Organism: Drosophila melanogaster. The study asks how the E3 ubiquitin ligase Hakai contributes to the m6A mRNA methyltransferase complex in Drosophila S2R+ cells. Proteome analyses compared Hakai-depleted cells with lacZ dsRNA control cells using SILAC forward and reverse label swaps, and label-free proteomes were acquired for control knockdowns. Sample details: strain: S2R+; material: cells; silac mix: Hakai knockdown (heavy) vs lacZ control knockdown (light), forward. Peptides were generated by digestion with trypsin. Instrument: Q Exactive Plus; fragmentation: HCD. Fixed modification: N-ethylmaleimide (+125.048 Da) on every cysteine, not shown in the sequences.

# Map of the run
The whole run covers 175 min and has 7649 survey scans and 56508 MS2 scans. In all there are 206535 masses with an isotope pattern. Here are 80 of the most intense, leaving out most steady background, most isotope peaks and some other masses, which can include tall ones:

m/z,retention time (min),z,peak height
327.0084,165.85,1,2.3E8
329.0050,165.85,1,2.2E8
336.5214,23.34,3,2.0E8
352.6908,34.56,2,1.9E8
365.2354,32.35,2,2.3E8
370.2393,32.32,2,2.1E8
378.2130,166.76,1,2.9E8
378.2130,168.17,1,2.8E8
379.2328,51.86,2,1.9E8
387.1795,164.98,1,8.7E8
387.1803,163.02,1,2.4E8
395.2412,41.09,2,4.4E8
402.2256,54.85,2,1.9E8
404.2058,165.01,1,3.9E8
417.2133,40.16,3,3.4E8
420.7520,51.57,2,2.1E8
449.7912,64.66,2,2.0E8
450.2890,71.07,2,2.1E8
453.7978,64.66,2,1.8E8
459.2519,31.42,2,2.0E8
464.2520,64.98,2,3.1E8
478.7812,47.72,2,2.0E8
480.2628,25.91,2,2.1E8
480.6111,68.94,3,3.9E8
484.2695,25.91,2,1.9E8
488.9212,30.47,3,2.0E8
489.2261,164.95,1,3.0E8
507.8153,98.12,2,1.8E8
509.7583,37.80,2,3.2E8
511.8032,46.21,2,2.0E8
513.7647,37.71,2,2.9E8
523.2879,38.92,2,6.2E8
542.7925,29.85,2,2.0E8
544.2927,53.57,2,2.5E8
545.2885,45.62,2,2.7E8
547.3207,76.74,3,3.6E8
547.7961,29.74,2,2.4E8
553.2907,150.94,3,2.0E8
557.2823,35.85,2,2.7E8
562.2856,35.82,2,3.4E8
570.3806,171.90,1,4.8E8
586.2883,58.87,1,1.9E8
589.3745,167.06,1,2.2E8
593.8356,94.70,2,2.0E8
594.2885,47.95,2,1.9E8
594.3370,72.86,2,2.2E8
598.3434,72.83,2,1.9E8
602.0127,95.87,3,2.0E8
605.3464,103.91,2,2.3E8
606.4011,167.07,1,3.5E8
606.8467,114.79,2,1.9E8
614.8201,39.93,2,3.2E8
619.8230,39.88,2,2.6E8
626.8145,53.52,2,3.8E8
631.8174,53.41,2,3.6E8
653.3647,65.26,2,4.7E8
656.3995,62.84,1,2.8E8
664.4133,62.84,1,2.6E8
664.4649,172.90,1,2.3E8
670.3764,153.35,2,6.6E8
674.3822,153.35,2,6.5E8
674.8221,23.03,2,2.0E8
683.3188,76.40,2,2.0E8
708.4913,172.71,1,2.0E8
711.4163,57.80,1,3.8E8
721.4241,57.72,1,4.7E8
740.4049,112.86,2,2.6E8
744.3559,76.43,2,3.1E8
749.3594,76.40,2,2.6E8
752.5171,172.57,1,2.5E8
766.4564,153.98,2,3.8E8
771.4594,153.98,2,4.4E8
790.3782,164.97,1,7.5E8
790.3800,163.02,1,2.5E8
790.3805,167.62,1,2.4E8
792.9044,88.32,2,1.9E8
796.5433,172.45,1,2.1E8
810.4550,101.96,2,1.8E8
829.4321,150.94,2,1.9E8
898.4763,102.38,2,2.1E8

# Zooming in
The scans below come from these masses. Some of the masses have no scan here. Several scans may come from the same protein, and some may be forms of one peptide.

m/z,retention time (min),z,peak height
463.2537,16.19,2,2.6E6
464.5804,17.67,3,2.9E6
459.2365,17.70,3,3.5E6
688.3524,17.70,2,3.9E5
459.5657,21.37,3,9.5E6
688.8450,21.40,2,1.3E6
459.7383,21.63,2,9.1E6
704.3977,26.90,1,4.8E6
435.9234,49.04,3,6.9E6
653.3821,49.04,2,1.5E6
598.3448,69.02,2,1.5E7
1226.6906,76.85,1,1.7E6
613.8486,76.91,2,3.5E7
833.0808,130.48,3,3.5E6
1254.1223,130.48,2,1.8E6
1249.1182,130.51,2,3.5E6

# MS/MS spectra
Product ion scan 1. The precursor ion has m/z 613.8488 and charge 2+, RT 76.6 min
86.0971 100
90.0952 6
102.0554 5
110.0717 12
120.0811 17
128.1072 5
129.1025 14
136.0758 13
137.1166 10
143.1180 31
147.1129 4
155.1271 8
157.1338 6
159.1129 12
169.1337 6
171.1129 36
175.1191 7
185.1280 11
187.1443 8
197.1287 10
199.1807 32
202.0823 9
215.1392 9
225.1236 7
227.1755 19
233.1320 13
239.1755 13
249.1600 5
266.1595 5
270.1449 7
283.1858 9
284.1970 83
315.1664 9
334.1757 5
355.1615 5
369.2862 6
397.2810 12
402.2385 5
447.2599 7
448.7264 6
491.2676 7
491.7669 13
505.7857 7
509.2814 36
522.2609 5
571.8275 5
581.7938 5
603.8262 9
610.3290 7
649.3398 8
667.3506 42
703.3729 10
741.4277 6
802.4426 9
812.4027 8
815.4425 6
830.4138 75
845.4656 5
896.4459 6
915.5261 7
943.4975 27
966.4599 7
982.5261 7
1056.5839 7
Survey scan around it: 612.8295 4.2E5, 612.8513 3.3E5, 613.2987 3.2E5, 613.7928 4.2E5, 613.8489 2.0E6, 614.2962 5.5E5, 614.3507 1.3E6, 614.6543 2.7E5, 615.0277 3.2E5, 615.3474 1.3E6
Peaks accounted for: 155.1271 y1 +K(+8) | 283.1858 y2 +Q | 509.2814 y4 +PE | 610.3290 y5 +T | 667.3506 y6 +G | 334.1757 y6++ | 830.4138 y7 +Y | 943.4975 y8 +L | 1056.5839 y9 +L | 171.1129 b2 +GI | 284.1970 b3 +L | 397.2810 b4 +L | 137.1166 y1-H2O | 266.1595 y2-NH3 | 491.2676 y4-H2O | 649.3398 y6-H2O | 812.4027 y7-H2O | 143.1180 a2 | 369.2862 a4 | 199.1807 internal-IL-CO | 227.1755 internal-IL | 355.1615 internal-PEQ | 447.2599 internal-LLYG | 86.0971 L/I immonium | 102.0554 E immonium | 136.0758 Y immonium
Plausible peptides:
1) GILLYGTPEQK(+8) 99%

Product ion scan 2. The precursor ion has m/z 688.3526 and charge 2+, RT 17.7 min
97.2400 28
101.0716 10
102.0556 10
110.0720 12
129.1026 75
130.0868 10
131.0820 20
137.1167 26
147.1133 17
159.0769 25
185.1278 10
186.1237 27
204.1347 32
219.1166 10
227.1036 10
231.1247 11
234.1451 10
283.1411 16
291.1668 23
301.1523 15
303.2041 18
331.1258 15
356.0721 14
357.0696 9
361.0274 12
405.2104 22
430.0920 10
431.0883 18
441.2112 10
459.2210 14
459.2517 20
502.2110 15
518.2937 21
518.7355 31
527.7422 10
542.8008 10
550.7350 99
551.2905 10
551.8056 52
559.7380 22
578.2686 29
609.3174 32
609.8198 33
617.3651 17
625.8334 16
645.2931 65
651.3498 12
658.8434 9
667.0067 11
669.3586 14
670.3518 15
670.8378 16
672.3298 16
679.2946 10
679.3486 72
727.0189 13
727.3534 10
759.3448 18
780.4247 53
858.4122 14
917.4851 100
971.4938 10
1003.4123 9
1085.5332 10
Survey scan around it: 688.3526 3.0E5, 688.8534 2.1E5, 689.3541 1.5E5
Peaks accounted for: 147.1133 y1 +K | 234.1451 y2 +S | 291.1668 y3 +G | 405.2104 y4 +N | 518.2937 y5 +L | 617.3651 y6 +V | 780.4247 y7 +Y | 917.4851 y8 +H | 459.2517 y8++ | 551.8056 y10++ +GK | 609.3174 y11++ +D | 159.0769 b2 +SA | 331.1258 b4 +DG | 459.2210 b5 +K | 759.3448 b7 +HY | 858.4122 b8 +V | 971.4938 b9 +L | 1085.5332 b10 +N | 129.1026 y1-H2O | 130.0868 y1-NH3 | 542.8008 y10-H2O++ | 441.2112 b5-H2O | 578.2686 b6-H2O | 131.0820 a2 | 679.3486 prec-H2O++ | 186.1237 internal-GK | 301.1523 internal-DGK | 110.0720 H immonium | 609.8198 y11++ 13C
Plausible peptides:
1) SADGKHYVLNGSK 99%

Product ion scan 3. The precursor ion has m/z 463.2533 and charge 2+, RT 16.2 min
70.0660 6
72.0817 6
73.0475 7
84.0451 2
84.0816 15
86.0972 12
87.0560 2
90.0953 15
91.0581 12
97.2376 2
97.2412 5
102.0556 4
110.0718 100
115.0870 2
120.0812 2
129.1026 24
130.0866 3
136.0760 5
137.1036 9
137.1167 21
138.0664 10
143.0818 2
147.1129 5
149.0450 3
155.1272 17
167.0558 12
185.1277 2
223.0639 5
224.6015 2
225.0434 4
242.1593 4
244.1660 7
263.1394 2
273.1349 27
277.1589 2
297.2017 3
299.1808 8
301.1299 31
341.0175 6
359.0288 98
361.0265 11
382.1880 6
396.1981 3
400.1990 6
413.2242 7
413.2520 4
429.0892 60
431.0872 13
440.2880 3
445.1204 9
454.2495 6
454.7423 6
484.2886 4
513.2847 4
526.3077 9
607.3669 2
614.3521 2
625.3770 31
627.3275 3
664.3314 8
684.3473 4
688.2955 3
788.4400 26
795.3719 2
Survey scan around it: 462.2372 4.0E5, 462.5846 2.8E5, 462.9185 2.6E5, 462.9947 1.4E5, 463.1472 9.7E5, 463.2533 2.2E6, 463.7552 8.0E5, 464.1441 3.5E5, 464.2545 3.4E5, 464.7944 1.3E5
Peaks accounted for: 155.1272 y1 +K(+8) | 242.1593 y2 +S | 299.1808 y3 +G | 413.2242 y4 +N | 526.3077 y5 +L | 625.3770 y6 +V | 788.4400 y7 +Y | 301.1299 b2 +HY | 400.1990 b3 +V | 513.2847 b4 +L | 627.3275 b5 +N | 684.3473 b6 +G | 137.1167 y1-H2O | 396.1981 y4-NH3 | 607.3669 y6-H2O | 382.1880 b3-H2O | 273.1349 a2 | 454.2495 prec-H2O++ | 454.7423 prec-NH3++ | 263.1394 internal-YV | 72.0817 V immonium | 86.0972 L/I immonium | 87.0560 N immonium | 110.0718 H immonium | 136.0760 Y immonium
Plausible peptides:
1) HYVLNGSK(+8) 99%

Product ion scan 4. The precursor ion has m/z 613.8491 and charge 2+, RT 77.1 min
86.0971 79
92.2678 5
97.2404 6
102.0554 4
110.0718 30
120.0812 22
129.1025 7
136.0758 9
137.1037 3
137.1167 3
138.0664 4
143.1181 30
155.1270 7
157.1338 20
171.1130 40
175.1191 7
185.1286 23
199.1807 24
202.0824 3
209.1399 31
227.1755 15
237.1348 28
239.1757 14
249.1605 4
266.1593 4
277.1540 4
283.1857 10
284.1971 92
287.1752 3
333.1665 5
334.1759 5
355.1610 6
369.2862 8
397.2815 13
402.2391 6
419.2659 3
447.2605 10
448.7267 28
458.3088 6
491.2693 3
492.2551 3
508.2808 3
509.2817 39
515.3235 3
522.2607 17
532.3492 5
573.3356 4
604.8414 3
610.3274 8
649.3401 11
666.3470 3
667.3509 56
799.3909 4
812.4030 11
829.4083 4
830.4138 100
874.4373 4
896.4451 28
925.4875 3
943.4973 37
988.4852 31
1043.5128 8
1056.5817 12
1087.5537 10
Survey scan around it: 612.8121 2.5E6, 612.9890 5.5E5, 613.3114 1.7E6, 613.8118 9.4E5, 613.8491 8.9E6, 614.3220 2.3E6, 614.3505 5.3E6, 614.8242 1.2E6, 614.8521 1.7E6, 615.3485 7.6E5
Same precursor as scan 1 and at about the same time. The peaks in common include that scan's y2, y4, y5, y6, y6++, y7, y8 and y9.
Peaks accounted for: 155.1270 y1 +K(+8) | 283.1857 y2 +Q | 509.2817 y4 +PE | 610.3274 y5 +T | 667.3509 y6 +G | 334.1759 y6++ | 830.4138 y7 +Y | 943.4973 y8 +L | 1056.5817 y9 +L | 171.1130 b2 +GI | 284.1971 b3 +L | 397.2815 b4 +L | 137.1167 y1-H2O | 266.1593 y2-NH3 | 491.2693 y4-H2O | 492.2551 y4-NH3 | 649.3401 y6-H2O | 812.4030 y7-H2O | 925.4875 y8-H2O | 143.1181 a2 | 369.2862 a4 | 604.8414 prec-H2O++ | 199.1807 internal-IL-CO | 227.1755 internal-IL | 249.1605 internal-LY-CO | 277.1540 internal-LY | 355.1610 internal-PEQ | 447.2605 internal-LLYG | 86.0971 L/I immonium | 102.0554 E immonium | 136.0758 Y immonium
Plausible peptides:
1) GILLYGTPEQK(+8) 99%

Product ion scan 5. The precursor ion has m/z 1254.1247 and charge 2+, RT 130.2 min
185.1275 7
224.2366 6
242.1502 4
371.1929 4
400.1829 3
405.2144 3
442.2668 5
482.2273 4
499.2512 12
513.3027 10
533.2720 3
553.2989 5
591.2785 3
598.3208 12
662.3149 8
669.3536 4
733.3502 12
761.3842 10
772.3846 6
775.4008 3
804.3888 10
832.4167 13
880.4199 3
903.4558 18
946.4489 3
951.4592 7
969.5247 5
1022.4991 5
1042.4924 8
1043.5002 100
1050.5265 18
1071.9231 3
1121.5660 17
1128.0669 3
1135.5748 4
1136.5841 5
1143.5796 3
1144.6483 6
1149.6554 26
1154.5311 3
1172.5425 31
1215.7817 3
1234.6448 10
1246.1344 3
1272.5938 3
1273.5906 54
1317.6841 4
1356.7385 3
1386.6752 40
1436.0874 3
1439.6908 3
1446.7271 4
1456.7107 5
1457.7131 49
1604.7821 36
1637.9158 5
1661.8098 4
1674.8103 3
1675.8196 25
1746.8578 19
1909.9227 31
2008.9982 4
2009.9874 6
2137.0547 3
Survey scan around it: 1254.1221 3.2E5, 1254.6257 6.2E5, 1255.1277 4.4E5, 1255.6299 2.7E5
Peaks accounted for: 185.1275 y1 +R(+10) | 442.2668 y4 +GSI | 513.3027 y5 +A | 772.3846 y8 +GSD | 946.4489 y10 +SS | 1043.5002 y11 +P | 1172.5425 y12 +E | 1273.5906 y13 +T | 1386.6752 y14 +L | 1457.7131 y15 +A | 1604.7821 y16 +F | 1675.8196 y17 +A | 1746.8578 y18 +A | 1909.9227 y19 +Y | 2008.9982 y20 +V | 2137.0547 y21 +Q | 242.1502 b3 +VAA | 371.1929 b4 +E | 499.2512 b5 +Q | 598.3208 b6 +V | 761.3842 b7 +Y | 832.4167 b8 +A | 903.4558 b9 +A | 1050.5265 b10 +F | 1121.5660 b11 +A | 1234.6448 b12 +L | 1154.5311 y12-H2O | 1439.6908 y15-H2O | 482.2273 b5-NH3 | 1317.6841 b13-H2O | 1446.7271 b14-H2O | 400.1829 internal-AAEQ | 405.2144 internal-VYAA | 2009.9874 y20 13C
Plausible peptides:
1) VAAEQVYAAFALTEPSSGSDAGSIR(+10) 99%

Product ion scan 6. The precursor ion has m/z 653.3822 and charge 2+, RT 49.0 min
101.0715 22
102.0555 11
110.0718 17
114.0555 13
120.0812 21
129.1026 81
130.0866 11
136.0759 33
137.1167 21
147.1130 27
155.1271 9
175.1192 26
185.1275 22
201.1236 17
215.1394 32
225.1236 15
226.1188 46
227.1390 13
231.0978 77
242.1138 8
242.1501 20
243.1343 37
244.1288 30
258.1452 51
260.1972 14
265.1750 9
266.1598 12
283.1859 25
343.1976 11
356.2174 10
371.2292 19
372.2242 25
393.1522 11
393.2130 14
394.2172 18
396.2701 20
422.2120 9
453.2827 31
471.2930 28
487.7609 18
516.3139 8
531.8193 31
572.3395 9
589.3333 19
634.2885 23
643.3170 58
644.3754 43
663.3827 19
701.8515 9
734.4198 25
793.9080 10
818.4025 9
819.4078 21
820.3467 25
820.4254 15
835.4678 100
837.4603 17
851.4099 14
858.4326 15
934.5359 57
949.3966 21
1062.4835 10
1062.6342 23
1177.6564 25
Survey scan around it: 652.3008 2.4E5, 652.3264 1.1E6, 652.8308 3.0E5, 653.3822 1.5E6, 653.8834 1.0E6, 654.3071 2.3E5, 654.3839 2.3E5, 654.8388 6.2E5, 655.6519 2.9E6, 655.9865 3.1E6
Peaks accounted for: 175.1192 y1 +R | 516.3139 y4 +IVE | 663.3827 y5 +F | 734.4198 y6 +A | 835.4678 y7 +T | 934.5359 y8 +V | 1062.6342 y9 +K | 531.8193 y9++ | 1177.6564 y10 +D | 589.3333 y10++ | 244.1288 b2 +KD | 372.2242 b3 +K | 471.2930 b4 +V | 572.3395 b5 +T | 226.1188 b2-H2O | 453.2827 b4-H2O | 644.3754 prec-H2O++ | 343.1976 internal-DKV | 102.0555 E immonium | 120.0812 F immonium
Plausible peptides:
1) KDKVTAFIVER 99%

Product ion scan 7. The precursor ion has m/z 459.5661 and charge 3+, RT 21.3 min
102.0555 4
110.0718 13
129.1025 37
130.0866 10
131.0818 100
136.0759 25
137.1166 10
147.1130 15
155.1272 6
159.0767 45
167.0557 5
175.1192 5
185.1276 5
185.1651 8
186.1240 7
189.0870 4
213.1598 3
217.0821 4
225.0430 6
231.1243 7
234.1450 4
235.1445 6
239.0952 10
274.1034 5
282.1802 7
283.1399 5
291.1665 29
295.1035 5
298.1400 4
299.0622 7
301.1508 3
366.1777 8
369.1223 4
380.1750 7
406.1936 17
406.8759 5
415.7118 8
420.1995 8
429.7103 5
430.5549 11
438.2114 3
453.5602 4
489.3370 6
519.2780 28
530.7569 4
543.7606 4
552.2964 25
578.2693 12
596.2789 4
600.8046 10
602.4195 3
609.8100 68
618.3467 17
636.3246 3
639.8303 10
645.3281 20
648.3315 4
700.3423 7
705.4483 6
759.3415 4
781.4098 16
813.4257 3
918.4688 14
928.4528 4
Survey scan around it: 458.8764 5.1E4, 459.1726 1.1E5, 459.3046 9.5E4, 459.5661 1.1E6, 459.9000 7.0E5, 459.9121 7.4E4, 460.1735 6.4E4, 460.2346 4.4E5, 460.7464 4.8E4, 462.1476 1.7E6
Relative to scan 2, this peptide measures about 0.99 Da heavier. Recurring here: that scan's b2, b7, y1, y2 and y3. Moved by the same mass: scan 2's y4 to 406.1936, y5 to 519.2780, y6 to 618.3467, y7 to 781.4098, y8 to 918.4688.
Peaks accounted for: 147.1130 y1 +K | 234.1450 y2 +S | 291.1665 y3 +G | 406.1936 y4 +N(deam) | 519.2780 y5 +L | 618.3467 y6 +V | 781.4098 y7 +Y | 918.4688 y8 +H | 552.2964 y10++ +GK | 609.8100 y11++ +D | 406.8759 y11+++ | 645.3281 y12++ +A | 430.5549 y12+++ | 159.0767 b2 +SA | 274.1034 b3 +D | 596.2789 b6 +GKH | 759.3415 b7 +Y | 380.1750 b7++ | 429.7103 b8++ +V | 543.7606 b10++ +LN(deam) | 129.1025 y1-H2O | 130.0866 y1-NH3 | 600.8046 y11-H2O++ | 636.3246 y12-H2O++ | 578.2693 b6-H2O | 131.0818 a2 | 453.5602 prec-H2O+++ | 185.1651 internal-VL-CO | 186.1240 internal-GK | 213.1598 internal-VL | 301.1508 internal-DGK | 438.2114 internal-DGKH | 110.0718 H immonium | 136.0759 Y immonium
Plausible peptides:
1) SADGKHYVLN(deam)GSK 99%

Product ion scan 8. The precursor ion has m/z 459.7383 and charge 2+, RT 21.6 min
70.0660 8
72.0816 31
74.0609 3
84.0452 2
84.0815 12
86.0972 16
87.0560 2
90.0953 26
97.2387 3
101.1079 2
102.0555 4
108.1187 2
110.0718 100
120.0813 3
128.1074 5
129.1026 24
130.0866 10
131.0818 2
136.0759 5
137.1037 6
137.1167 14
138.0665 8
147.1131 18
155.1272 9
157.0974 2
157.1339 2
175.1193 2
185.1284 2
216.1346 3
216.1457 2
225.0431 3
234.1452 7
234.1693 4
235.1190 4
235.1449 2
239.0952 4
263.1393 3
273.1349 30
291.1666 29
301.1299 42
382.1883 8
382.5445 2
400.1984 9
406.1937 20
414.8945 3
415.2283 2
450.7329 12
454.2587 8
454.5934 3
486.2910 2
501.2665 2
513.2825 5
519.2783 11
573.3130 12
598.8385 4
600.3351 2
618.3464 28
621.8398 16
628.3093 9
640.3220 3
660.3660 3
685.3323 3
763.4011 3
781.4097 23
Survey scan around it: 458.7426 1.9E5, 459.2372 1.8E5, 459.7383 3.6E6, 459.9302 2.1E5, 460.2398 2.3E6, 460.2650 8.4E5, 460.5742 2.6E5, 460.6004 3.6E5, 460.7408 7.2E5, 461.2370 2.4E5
Against scan 7, this peptide measures about 458.21 Da lighter. Recurring here: that scan's y1, y2, y3, y4, y5, y6 and y7. Moved by the same mass: that scan's b7 to 301.1299 (b2 here).
Peaks accounted for: 147.1131 y1 +K | 234.1452 y2 +S | 291.1666 y3 +G | 406.1937 y4 +N(deam) | 519.2783 y5 +L | 618.3464 y6 +V | 781.4097 y7 +Y | 301.1299 b2 +HY | 400.1984 b3 +V | 513.2825 b4 +L | 628.3093 b5 +N(deam) | 685.3323 b6 +G | 129.1026 y1-H2O | 130.0866 y1-NH3 | 216.1346 y2-H2O | 501.2665 y5-H2O | 600.3351 y6-H2O | 763.4011 y7-H2O | 382.1883 b3-H2O | 273.1349 a2 | 450.7329 prec-H2O++ | 235.1449 internal-YV-CO | 263.1393 internal-YV | 72.0816 V immonium | 84.0815 K-NH3 immonium | 86.0972 L/I immonium | 101.1079 K immonium | 110.0718 H immonium | 136.0759 Y immonium
Plausible peptides:
1) HYVLN(deam)GSK 99%

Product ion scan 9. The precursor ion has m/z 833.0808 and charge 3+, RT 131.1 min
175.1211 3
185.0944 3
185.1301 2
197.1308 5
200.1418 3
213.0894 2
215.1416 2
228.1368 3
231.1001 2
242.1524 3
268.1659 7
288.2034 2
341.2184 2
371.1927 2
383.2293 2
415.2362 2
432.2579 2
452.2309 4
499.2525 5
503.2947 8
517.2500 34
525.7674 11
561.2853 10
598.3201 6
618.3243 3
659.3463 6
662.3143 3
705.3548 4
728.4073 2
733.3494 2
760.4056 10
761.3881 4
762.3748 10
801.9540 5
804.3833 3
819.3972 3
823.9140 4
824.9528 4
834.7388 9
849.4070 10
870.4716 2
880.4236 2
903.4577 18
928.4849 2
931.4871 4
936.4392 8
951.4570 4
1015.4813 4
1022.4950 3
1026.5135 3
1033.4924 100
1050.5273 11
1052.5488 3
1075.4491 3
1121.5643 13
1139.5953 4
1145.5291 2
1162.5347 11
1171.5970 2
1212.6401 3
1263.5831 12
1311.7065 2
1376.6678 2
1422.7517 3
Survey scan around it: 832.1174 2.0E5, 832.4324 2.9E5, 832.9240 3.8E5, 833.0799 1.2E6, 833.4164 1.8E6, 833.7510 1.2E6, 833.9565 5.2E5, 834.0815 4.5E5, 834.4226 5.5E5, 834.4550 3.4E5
Relative to scan 5, the neutral mass is about 10.01 Da lighter. The peaks in common include that scan's b3, b4, b5, b6, b7, b9, b10 and b11. Moved by the same mass: scan 5's y4 to 432.2579, y5 to 503.2947, y8 to 762.3748, y10 to 936.4392, y11 to 1033.4924.
Peaks accounted for: 175.1211 y1 +R | 288.2034 y2 +I | 432.2579 y4 +GS | 503.2947 y5 +A | 618.3243 y6 +D | 705.3548 y7 +S | 762.3748 y8 +G | 849.4070 y9 +S | 936.4392 y10 +S | 1033.4924 y11 +P | 517.2500 y11++ | 1162.5347 y12 +E | 1263.5831 y13 +T | 1376.6678 y14 +L | 242.1524 b3 +VAA | 371.1927 b4 +E | 499.2525 b5 +Q | 598.3201 b6 +V | 761.3881 b7 +Y | 903.4577 b9 +AA | 1050.5273 b10 +F | 1121.5643 b11 +A | 1015.4813 y11-H2O | 185.0944 internal-PS | 185.1301 internal-AL | 197.1308 internal-LT-H2O | 200.1418 internal-QV-CO | 213.0894 internal-TE-H2O | 215.1416 internal-LT | 228.1368 internal-QV | 231.1001 internal-TE
Plausible peptides:
1) VAAEQVYAAFALTEPSSGSDAGSIR 99%

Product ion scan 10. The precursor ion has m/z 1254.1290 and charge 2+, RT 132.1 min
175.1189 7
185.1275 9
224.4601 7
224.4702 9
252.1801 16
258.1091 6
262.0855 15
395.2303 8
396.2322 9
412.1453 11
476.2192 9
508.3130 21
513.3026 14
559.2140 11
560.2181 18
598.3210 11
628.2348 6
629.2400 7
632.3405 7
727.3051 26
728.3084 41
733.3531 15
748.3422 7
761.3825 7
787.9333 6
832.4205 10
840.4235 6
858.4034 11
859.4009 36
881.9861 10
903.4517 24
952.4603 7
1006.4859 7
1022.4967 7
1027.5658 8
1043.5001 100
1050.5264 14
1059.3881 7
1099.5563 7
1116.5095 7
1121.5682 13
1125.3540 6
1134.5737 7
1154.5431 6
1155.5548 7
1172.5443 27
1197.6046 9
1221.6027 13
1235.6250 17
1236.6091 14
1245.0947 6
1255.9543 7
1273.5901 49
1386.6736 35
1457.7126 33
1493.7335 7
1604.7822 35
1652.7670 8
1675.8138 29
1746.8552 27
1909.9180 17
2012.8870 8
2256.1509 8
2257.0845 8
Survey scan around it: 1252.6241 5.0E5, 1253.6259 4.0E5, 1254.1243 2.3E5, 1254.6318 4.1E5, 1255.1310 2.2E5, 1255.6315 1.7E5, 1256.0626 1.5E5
The same precursor as scan 5, but 2 min later. The peaks in common include that scan's y12, y13, y14, y15, y16, y17, y18 and y19.
Peaks accounted for: 185.1275 y1 +R(+10) | 513.3026 y5 | 1043.5001 y11 | 1172.5443 y12 +E | 1273.5901 y13 +T | 1386.6736 y14 +L | 1457.7126 y15 +A | 1604.7822 y16 +F | 1675.8138 y17 +A | 1746.8552 y18 +A | 1909.9180 y19 +Y | 598.3210 b6 | 761.3825 b7 +Y | 832.4205 b8 +A | 903.4517 b9 +A | 1050.5264 b10 +F | 1121.5682 b11 +A | 258.1091 internal-EQ
Plausible peptides:
1) VAAEQVYAAFALTEPSSGSDAGSIR(+10) 90%

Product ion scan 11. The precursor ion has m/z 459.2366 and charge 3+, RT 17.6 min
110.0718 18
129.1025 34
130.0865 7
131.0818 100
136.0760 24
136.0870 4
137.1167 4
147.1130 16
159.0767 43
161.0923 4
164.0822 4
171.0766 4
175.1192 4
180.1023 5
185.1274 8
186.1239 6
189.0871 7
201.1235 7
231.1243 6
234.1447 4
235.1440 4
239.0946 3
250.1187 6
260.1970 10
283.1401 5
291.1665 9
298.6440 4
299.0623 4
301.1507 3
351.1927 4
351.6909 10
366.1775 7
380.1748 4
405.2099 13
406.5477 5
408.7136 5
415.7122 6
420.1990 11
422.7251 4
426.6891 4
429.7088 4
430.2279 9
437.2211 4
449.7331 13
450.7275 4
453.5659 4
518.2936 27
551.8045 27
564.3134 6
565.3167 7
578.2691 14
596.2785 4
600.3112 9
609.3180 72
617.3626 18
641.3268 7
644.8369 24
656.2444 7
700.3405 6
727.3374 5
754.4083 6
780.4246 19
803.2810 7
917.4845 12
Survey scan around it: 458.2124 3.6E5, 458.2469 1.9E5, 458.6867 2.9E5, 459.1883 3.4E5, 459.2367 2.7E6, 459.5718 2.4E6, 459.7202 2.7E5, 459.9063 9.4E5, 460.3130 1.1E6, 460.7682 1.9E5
Same neutral mass as scan 2, in a different charge state and at about the same time. Recurring here: that scan's y3, y4, y5, y6, y7, y8, y10++ and y11++.
Peaks accounted for: 147.1130 y1 +K | 234.1447 y2 +S | 291.1665 y3 +G | 405.2099 y4 +N | 518.2936 y5 +L | 617.3626 y6 +V | 780.4246 y7 +Y | 917.4845 y8 +H | 551.8045 y10++ +GK | 609.3180 y11++ +D | 406.5477 y11+++ | 644.8369 y12++ +A | 430.2279 y12+++ | 159.0767 b2 +SA | 596.2785 b6 | 298.6440 b6++ | 380.1748 b7++ +Y | 429.7088 b8++ +V | 129.1025 y1-H2O | 130.0865 y1-NH3 | 600.3112 y11-H2O++ | 578.2691 b6-H2O | 131.0818 a2 | 453.5659 prec-NH3+++ | 186.1239 internal-GK | 301.1507 internal-DGK | 110.0718 H immonium | 136.0760 Y immonium
Plausible peptides:
1) SADGKHYVLNGSK 99%

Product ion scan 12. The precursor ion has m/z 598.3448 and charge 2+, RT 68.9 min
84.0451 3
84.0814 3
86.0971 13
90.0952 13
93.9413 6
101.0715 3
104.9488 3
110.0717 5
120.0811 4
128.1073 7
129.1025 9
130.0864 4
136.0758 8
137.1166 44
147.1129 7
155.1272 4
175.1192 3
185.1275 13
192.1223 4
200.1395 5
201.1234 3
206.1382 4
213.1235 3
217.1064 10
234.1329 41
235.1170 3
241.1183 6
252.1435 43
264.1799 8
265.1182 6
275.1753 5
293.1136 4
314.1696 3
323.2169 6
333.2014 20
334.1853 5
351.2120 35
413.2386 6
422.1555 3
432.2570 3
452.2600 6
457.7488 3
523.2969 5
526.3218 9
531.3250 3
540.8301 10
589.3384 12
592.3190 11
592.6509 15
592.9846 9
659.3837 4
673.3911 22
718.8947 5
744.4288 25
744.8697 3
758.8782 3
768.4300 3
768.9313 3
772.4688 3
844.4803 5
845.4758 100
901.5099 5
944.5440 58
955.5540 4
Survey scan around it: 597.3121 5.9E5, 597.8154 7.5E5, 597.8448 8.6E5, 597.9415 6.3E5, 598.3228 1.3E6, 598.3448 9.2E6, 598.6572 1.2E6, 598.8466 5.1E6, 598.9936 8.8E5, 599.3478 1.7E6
Peaks accounted for: 185.1275 y1 +R(+10) | 314.1696 y2 +E | 413.2386 y3 +V | 526.3218 y4 +I | 673.3911 y5 +F | 744.4288 y6 +A | 845.4758 y7 +T | 944.5440 y8 +V | 540.8301 y9++ +K(+8) | 252.1435 b2 +DK(+8) | 351.2120 b3 +V | 452.2600 b4 +T | 523.2969 b5 +A | 234.1329 b2-H2O | 235.1170 b2-NH3 | 333.2014 b3-H2O | 334.1853 b3-NH3 | 323.2169 a3 | 589.3384 prec-H2O++ | 201.1234 internal-VT | 84.0451 E-H2O immonium | 86.0971 L/I immonium | 120.0811 F immonium
Plausible peptides:
1) DK(+8)VTAFIVER(+10) 99%

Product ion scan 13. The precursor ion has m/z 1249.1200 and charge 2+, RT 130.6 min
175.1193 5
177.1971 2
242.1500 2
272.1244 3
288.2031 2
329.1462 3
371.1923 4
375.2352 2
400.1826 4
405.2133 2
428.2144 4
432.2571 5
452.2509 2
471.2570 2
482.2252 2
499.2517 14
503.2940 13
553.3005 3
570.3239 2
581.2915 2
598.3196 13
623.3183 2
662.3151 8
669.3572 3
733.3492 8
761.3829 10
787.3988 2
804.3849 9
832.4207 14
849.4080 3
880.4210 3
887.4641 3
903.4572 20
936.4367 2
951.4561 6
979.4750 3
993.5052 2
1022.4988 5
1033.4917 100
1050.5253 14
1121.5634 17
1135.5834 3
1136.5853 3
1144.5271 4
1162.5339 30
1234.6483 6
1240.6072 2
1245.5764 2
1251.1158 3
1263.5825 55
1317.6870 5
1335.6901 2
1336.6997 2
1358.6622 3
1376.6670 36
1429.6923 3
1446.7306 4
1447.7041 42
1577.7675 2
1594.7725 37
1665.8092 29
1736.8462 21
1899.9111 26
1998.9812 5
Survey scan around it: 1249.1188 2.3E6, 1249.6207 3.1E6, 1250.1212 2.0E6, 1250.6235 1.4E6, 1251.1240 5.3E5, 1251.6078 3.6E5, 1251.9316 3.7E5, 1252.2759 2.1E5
The same neutral mass as scan 9, in a different charge state. Recurring here: that scan's y4, y5, y9, y10, y11, y12, y13 and y14.
Peaks accounted for: 175.1193 y1 +R | 288.2031 y2 +I | 375.2352 y3 +S | 432.2571 y4 +G | 503.2940 y5 +A | 849.4080 y9 | 936.4367 y10 +S | 1033.4917 y11 +P | 1162.5339 y12 +E | 1263.5825 y13 +T | 1376.6670 y14 +L | 1447.7041 y15 +A | 1594.7725 y16 +F | 1665.8092 y17 +A | 1736.8462 y18 +A | 1899.9111 y19 +Y | 1998.9812 y20 +V | 242.1500 b3 +VAA | 371.1923 b4 +E | 499.2517 b5 +Q | 598.3196 b6 +V | 761.3829 b7 +Y | 832.4207 b8 +A | 903.4572 b9 +A | 1050.5253 b10 +F | 1121.5634 b11 +A | 1234.6483 b12 +L | 1335.6901 b13 +T | 1144.5271 y12-H2O | 1245.5764 y13-H2O | 1358.6622 y14-H2O | 1429.6923 y15-H2O | 482.2252 b5-NH3 | 581.2915 b6-NH3 | 1317.6870 b13-H2O | 1446.7306 b14-H2O | 471.2570 a5 | 570.3239 a6 | 1240.6072 prec-NH3++ | 272.1244 internal-AAE | 329.1462 internal-AEQ | 400.1826 internal-AAEQ | 405.2133 internal-VYAA | 428.2144 internal-AEQV | 1336.6997 b13 13C
Plausible peptides:
1) VAAEQVYAAFALTEPSSGSDAGSIR 99%

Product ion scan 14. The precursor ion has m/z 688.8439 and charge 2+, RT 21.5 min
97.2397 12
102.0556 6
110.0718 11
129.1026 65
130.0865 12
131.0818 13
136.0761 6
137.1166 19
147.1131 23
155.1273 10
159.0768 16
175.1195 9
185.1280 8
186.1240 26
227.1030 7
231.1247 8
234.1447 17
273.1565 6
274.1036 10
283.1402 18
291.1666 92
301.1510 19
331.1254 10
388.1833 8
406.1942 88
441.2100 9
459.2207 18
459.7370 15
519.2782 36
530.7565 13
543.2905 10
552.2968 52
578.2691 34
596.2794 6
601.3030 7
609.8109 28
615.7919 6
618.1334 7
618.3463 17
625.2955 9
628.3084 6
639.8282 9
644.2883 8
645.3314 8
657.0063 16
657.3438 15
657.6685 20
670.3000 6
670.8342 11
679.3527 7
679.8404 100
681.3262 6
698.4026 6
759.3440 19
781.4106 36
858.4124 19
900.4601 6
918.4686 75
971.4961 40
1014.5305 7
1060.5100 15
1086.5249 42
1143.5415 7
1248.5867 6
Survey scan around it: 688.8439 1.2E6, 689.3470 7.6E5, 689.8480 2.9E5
Same neutral mass as scan 7, at another charge and at about the same time. Recurring here: scan 7's y4, y5, y6, y7, y8, y10++, y11++ and y12++.
Peaks accounted for: 147.1131 y1 +K | 234.1447 y2 +S | 291.1666 y3 +G | 406.1942 y4 +N(deam) | 519.2782 y5 +L | 618.3463 y6 +V | 781.4106 y7 +Y | 918.4686 y8 +H | 459.7370 y8++ | 552.2968 y10++ +GK | 609.8109 y11++ +D | 645.3314 y12++ +A | 159.0768 b2 +SA | 274.1036 b3 +D | 331.1254 b4 +G | 459.2207 b5 +K | 596.2794 b6 +H | 759.3440 b7 +Y | 858.4124 b8 +V | 971.4961 b9 +L | 1086.5249 b10 +N(deam) | 1143.5415 b11 +G | 615.7919 b12++ +S | 129.1026 y1-H2O | 130.0865 y1-NH3 | 273.1565 y3-H2O | 388.1833 y4-H2O | 900.4601 y8-H2O | 543.2905 y10-H2O++ | 601.3030 y11-NH3++ | 441.2100 b5-H2O | 578.2691 b6-H2O | 131.0818 a2 | 679.8404 prec-H2O++ | 186.1240 internal-GK | 301.1510 internal-DGK | 110.0718 H immonium | 136.0761 Y immonium
Plausible peptides:
1) SADGKHYVLN(deam)GSK 99%

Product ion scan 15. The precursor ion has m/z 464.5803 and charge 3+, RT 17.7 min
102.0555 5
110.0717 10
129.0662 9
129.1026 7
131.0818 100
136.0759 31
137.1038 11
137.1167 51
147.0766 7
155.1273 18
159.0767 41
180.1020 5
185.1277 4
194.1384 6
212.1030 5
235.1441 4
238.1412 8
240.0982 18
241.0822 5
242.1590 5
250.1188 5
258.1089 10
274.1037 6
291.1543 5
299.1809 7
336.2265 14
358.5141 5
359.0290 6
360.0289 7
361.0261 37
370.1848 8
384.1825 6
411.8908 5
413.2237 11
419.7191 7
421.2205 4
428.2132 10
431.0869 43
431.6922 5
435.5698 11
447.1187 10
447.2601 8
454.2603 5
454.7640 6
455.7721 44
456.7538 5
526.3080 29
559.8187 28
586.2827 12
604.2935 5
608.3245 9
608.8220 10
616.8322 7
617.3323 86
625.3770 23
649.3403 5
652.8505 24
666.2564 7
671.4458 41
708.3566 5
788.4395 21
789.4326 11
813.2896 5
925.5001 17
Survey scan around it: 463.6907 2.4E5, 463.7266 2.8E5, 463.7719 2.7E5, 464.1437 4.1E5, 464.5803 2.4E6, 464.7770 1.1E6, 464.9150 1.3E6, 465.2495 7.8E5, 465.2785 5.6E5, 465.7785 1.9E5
Relative to scan 2, this peptide measures about 16.03 Da heavier. The peaks in common include that scan's b2. Moved by the same mass, divided by the ion's charge: scan 2's y10++ to 559.8187, y11++ to 617.3323.
Peaks accounted for: 155.1273 y1 +K(+8) | 242.1590 y2 +S | 299.1809 y3 +G | 413.2237 y4 +N | 526.3080 y5 +L | 625.3770 y6 +V | 788.4395 y7 +Y | 925.5001 y8 +H | 559.8187 y10++ +GK(+8) | 617.3323 y11++ +D | 411.8908 y11+++ | 652.8505 y12++ +A | 435.5698 y12+++ | 159.0767 b2 +SA | 274.1037 b3 +D | 604.2935 b6 +GK(+8)H | 384.1825 b7++ +Y | 137.1167 y1-H2O | 608.3245 y11-H2O++ | 608.8220 y11-NH3++ | 586.2827 b6-H2O | 131.0818 a2 | 194.1384 internal-GK(+8) | 110.0717 H immonium | 136.0759 Y immonium
Plausible peptides:
1) SADGK(+8)HYVLNGSK(+8) 99%

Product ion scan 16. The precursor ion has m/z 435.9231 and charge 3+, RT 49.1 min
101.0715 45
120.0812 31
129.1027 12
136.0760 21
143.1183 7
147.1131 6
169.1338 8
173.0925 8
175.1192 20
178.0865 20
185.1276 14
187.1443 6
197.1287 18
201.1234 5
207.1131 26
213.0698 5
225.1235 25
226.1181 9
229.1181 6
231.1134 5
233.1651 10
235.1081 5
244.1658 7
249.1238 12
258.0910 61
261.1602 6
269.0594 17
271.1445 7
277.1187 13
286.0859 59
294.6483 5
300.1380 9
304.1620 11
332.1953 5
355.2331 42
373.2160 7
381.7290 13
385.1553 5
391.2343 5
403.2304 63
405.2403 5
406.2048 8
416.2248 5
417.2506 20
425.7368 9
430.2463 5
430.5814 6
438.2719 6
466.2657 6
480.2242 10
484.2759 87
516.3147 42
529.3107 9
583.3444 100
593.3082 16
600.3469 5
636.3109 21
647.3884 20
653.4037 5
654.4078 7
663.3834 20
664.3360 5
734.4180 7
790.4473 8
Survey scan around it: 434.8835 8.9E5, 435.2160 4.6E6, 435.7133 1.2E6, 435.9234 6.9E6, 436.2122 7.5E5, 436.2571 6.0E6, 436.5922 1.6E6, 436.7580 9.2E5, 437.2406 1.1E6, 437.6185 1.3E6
The same neutral mass as scan 6, at another charge and at about the same time. Shared peaks include that scan's y1, y4, y5 and y6.
Peaks accounted for: 175.1192 y1 +R | 304.1620 y2 +E | 403.2304 y3 +V | 516.3147 y4 +I | 663.3834 y5 +F | 332.1953 y5++ | 734.4180 y6 +A | 790.4473 b7 | 226.1181 b2-H2O | 430.2463 prec-NH3+++ | 120.0812 F immonium | 430.5814 prec-NH3+++ 13C
Plausible peptides:
1) KDKVTAFIVER 99%

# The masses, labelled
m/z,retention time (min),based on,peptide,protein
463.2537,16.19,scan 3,HYVLNGSK(+8),"Very long-chain specific acyl-CoA dehydrogenase, mitochondrial (C9QPI7)"
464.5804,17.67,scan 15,SADGK(+8)HYVLNGSK(+8),"Very long-chain specific acyl-CoA dehydrogenase, mitochondrial (C9QPI7)"
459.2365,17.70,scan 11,SADGKHYVLNGSK,"Very long-chain specific acyl-CoA dehydrogenase, mitochondrial (C9QPI7)"
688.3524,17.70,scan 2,SADGKHYVLNGSK,"Very long-chain specific acyl-CoA dehydrogenase, mitochondrial (C9QPI7)"
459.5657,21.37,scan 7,SADGKHYVLN(deam)GSK,"Very long-chain specific acyl-CoA dehydrogenase, mitochondrial (C9QPI7)"
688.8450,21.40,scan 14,SADGKHYVLN(deam)GSK,"Very long-chain specific acyl-CoA dehydrogenase, mitochondrial (C9QPI7)"
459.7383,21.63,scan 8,HYVLN(deam)GSK,"Very long-chain specific acyl-CoA dehydrogenase, mitochondrial (C9QPI7)"
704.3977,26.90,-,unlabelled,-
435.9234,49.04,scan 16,KDKVTAFIVER,"Very long-chain specific acyl-CoA dehydrogenase, mitochondrial (C9QPI7)"
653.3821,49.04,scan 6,KDKVTAFIVER,"Very long-chain specific acyl-CoA dehydrogenase, mitochondrial (C9QPI7)"
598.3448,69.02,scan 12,DK(+8)VTAFIVER(+10),"Very long-chain specific acyl-CoA dehydrogenase, mitochondrial (C9QPI7)"
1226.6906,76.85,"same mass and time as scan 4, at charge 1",GILLYGTPEQK(+8),"Very long-chain specific acyl-CoA dehydrogenase, mitochondrial (C9QPI7)"
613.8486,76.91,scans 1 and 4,GILLYGTPEQK(+8),"Very long-chain specific acyl-CoA dehydrogenase, mitochondrial (C9QPI7)"
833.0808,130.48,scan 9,VAAEQVYAAFALTEPSSGSDAGSIR,"Very long-chain specific acyl-CoA dehydrogenase, mitochondrial (C9QPI7)"
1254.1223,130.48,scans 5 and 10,VAAEQVYAAFALTEPSSGSDAGSIR(+10),"Very long-chain specific acyl-CoA dehydrogenase, mitochondrial (C9QPI7)"
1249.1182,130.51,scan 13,VAAEQVYAAFALTEPSSGSDAGSIR,"Very long-chain specific acyl-CoA dehydrogenase, mitochondrial (C9QPI7)"

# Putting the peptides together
- Scans 1, 2, 3, 4, 5, 6, 7, 8, 9, 10, 11, 12, 13, 14, 15 and 16: 6 peptides of Very long-chain specific acyl-CoA dehydrogenase, mitochondrial (CG7461-RB, C9QPI7). These scans cover residues 178-188, 195-219, 225-237 and 266-276 of its 644 residues.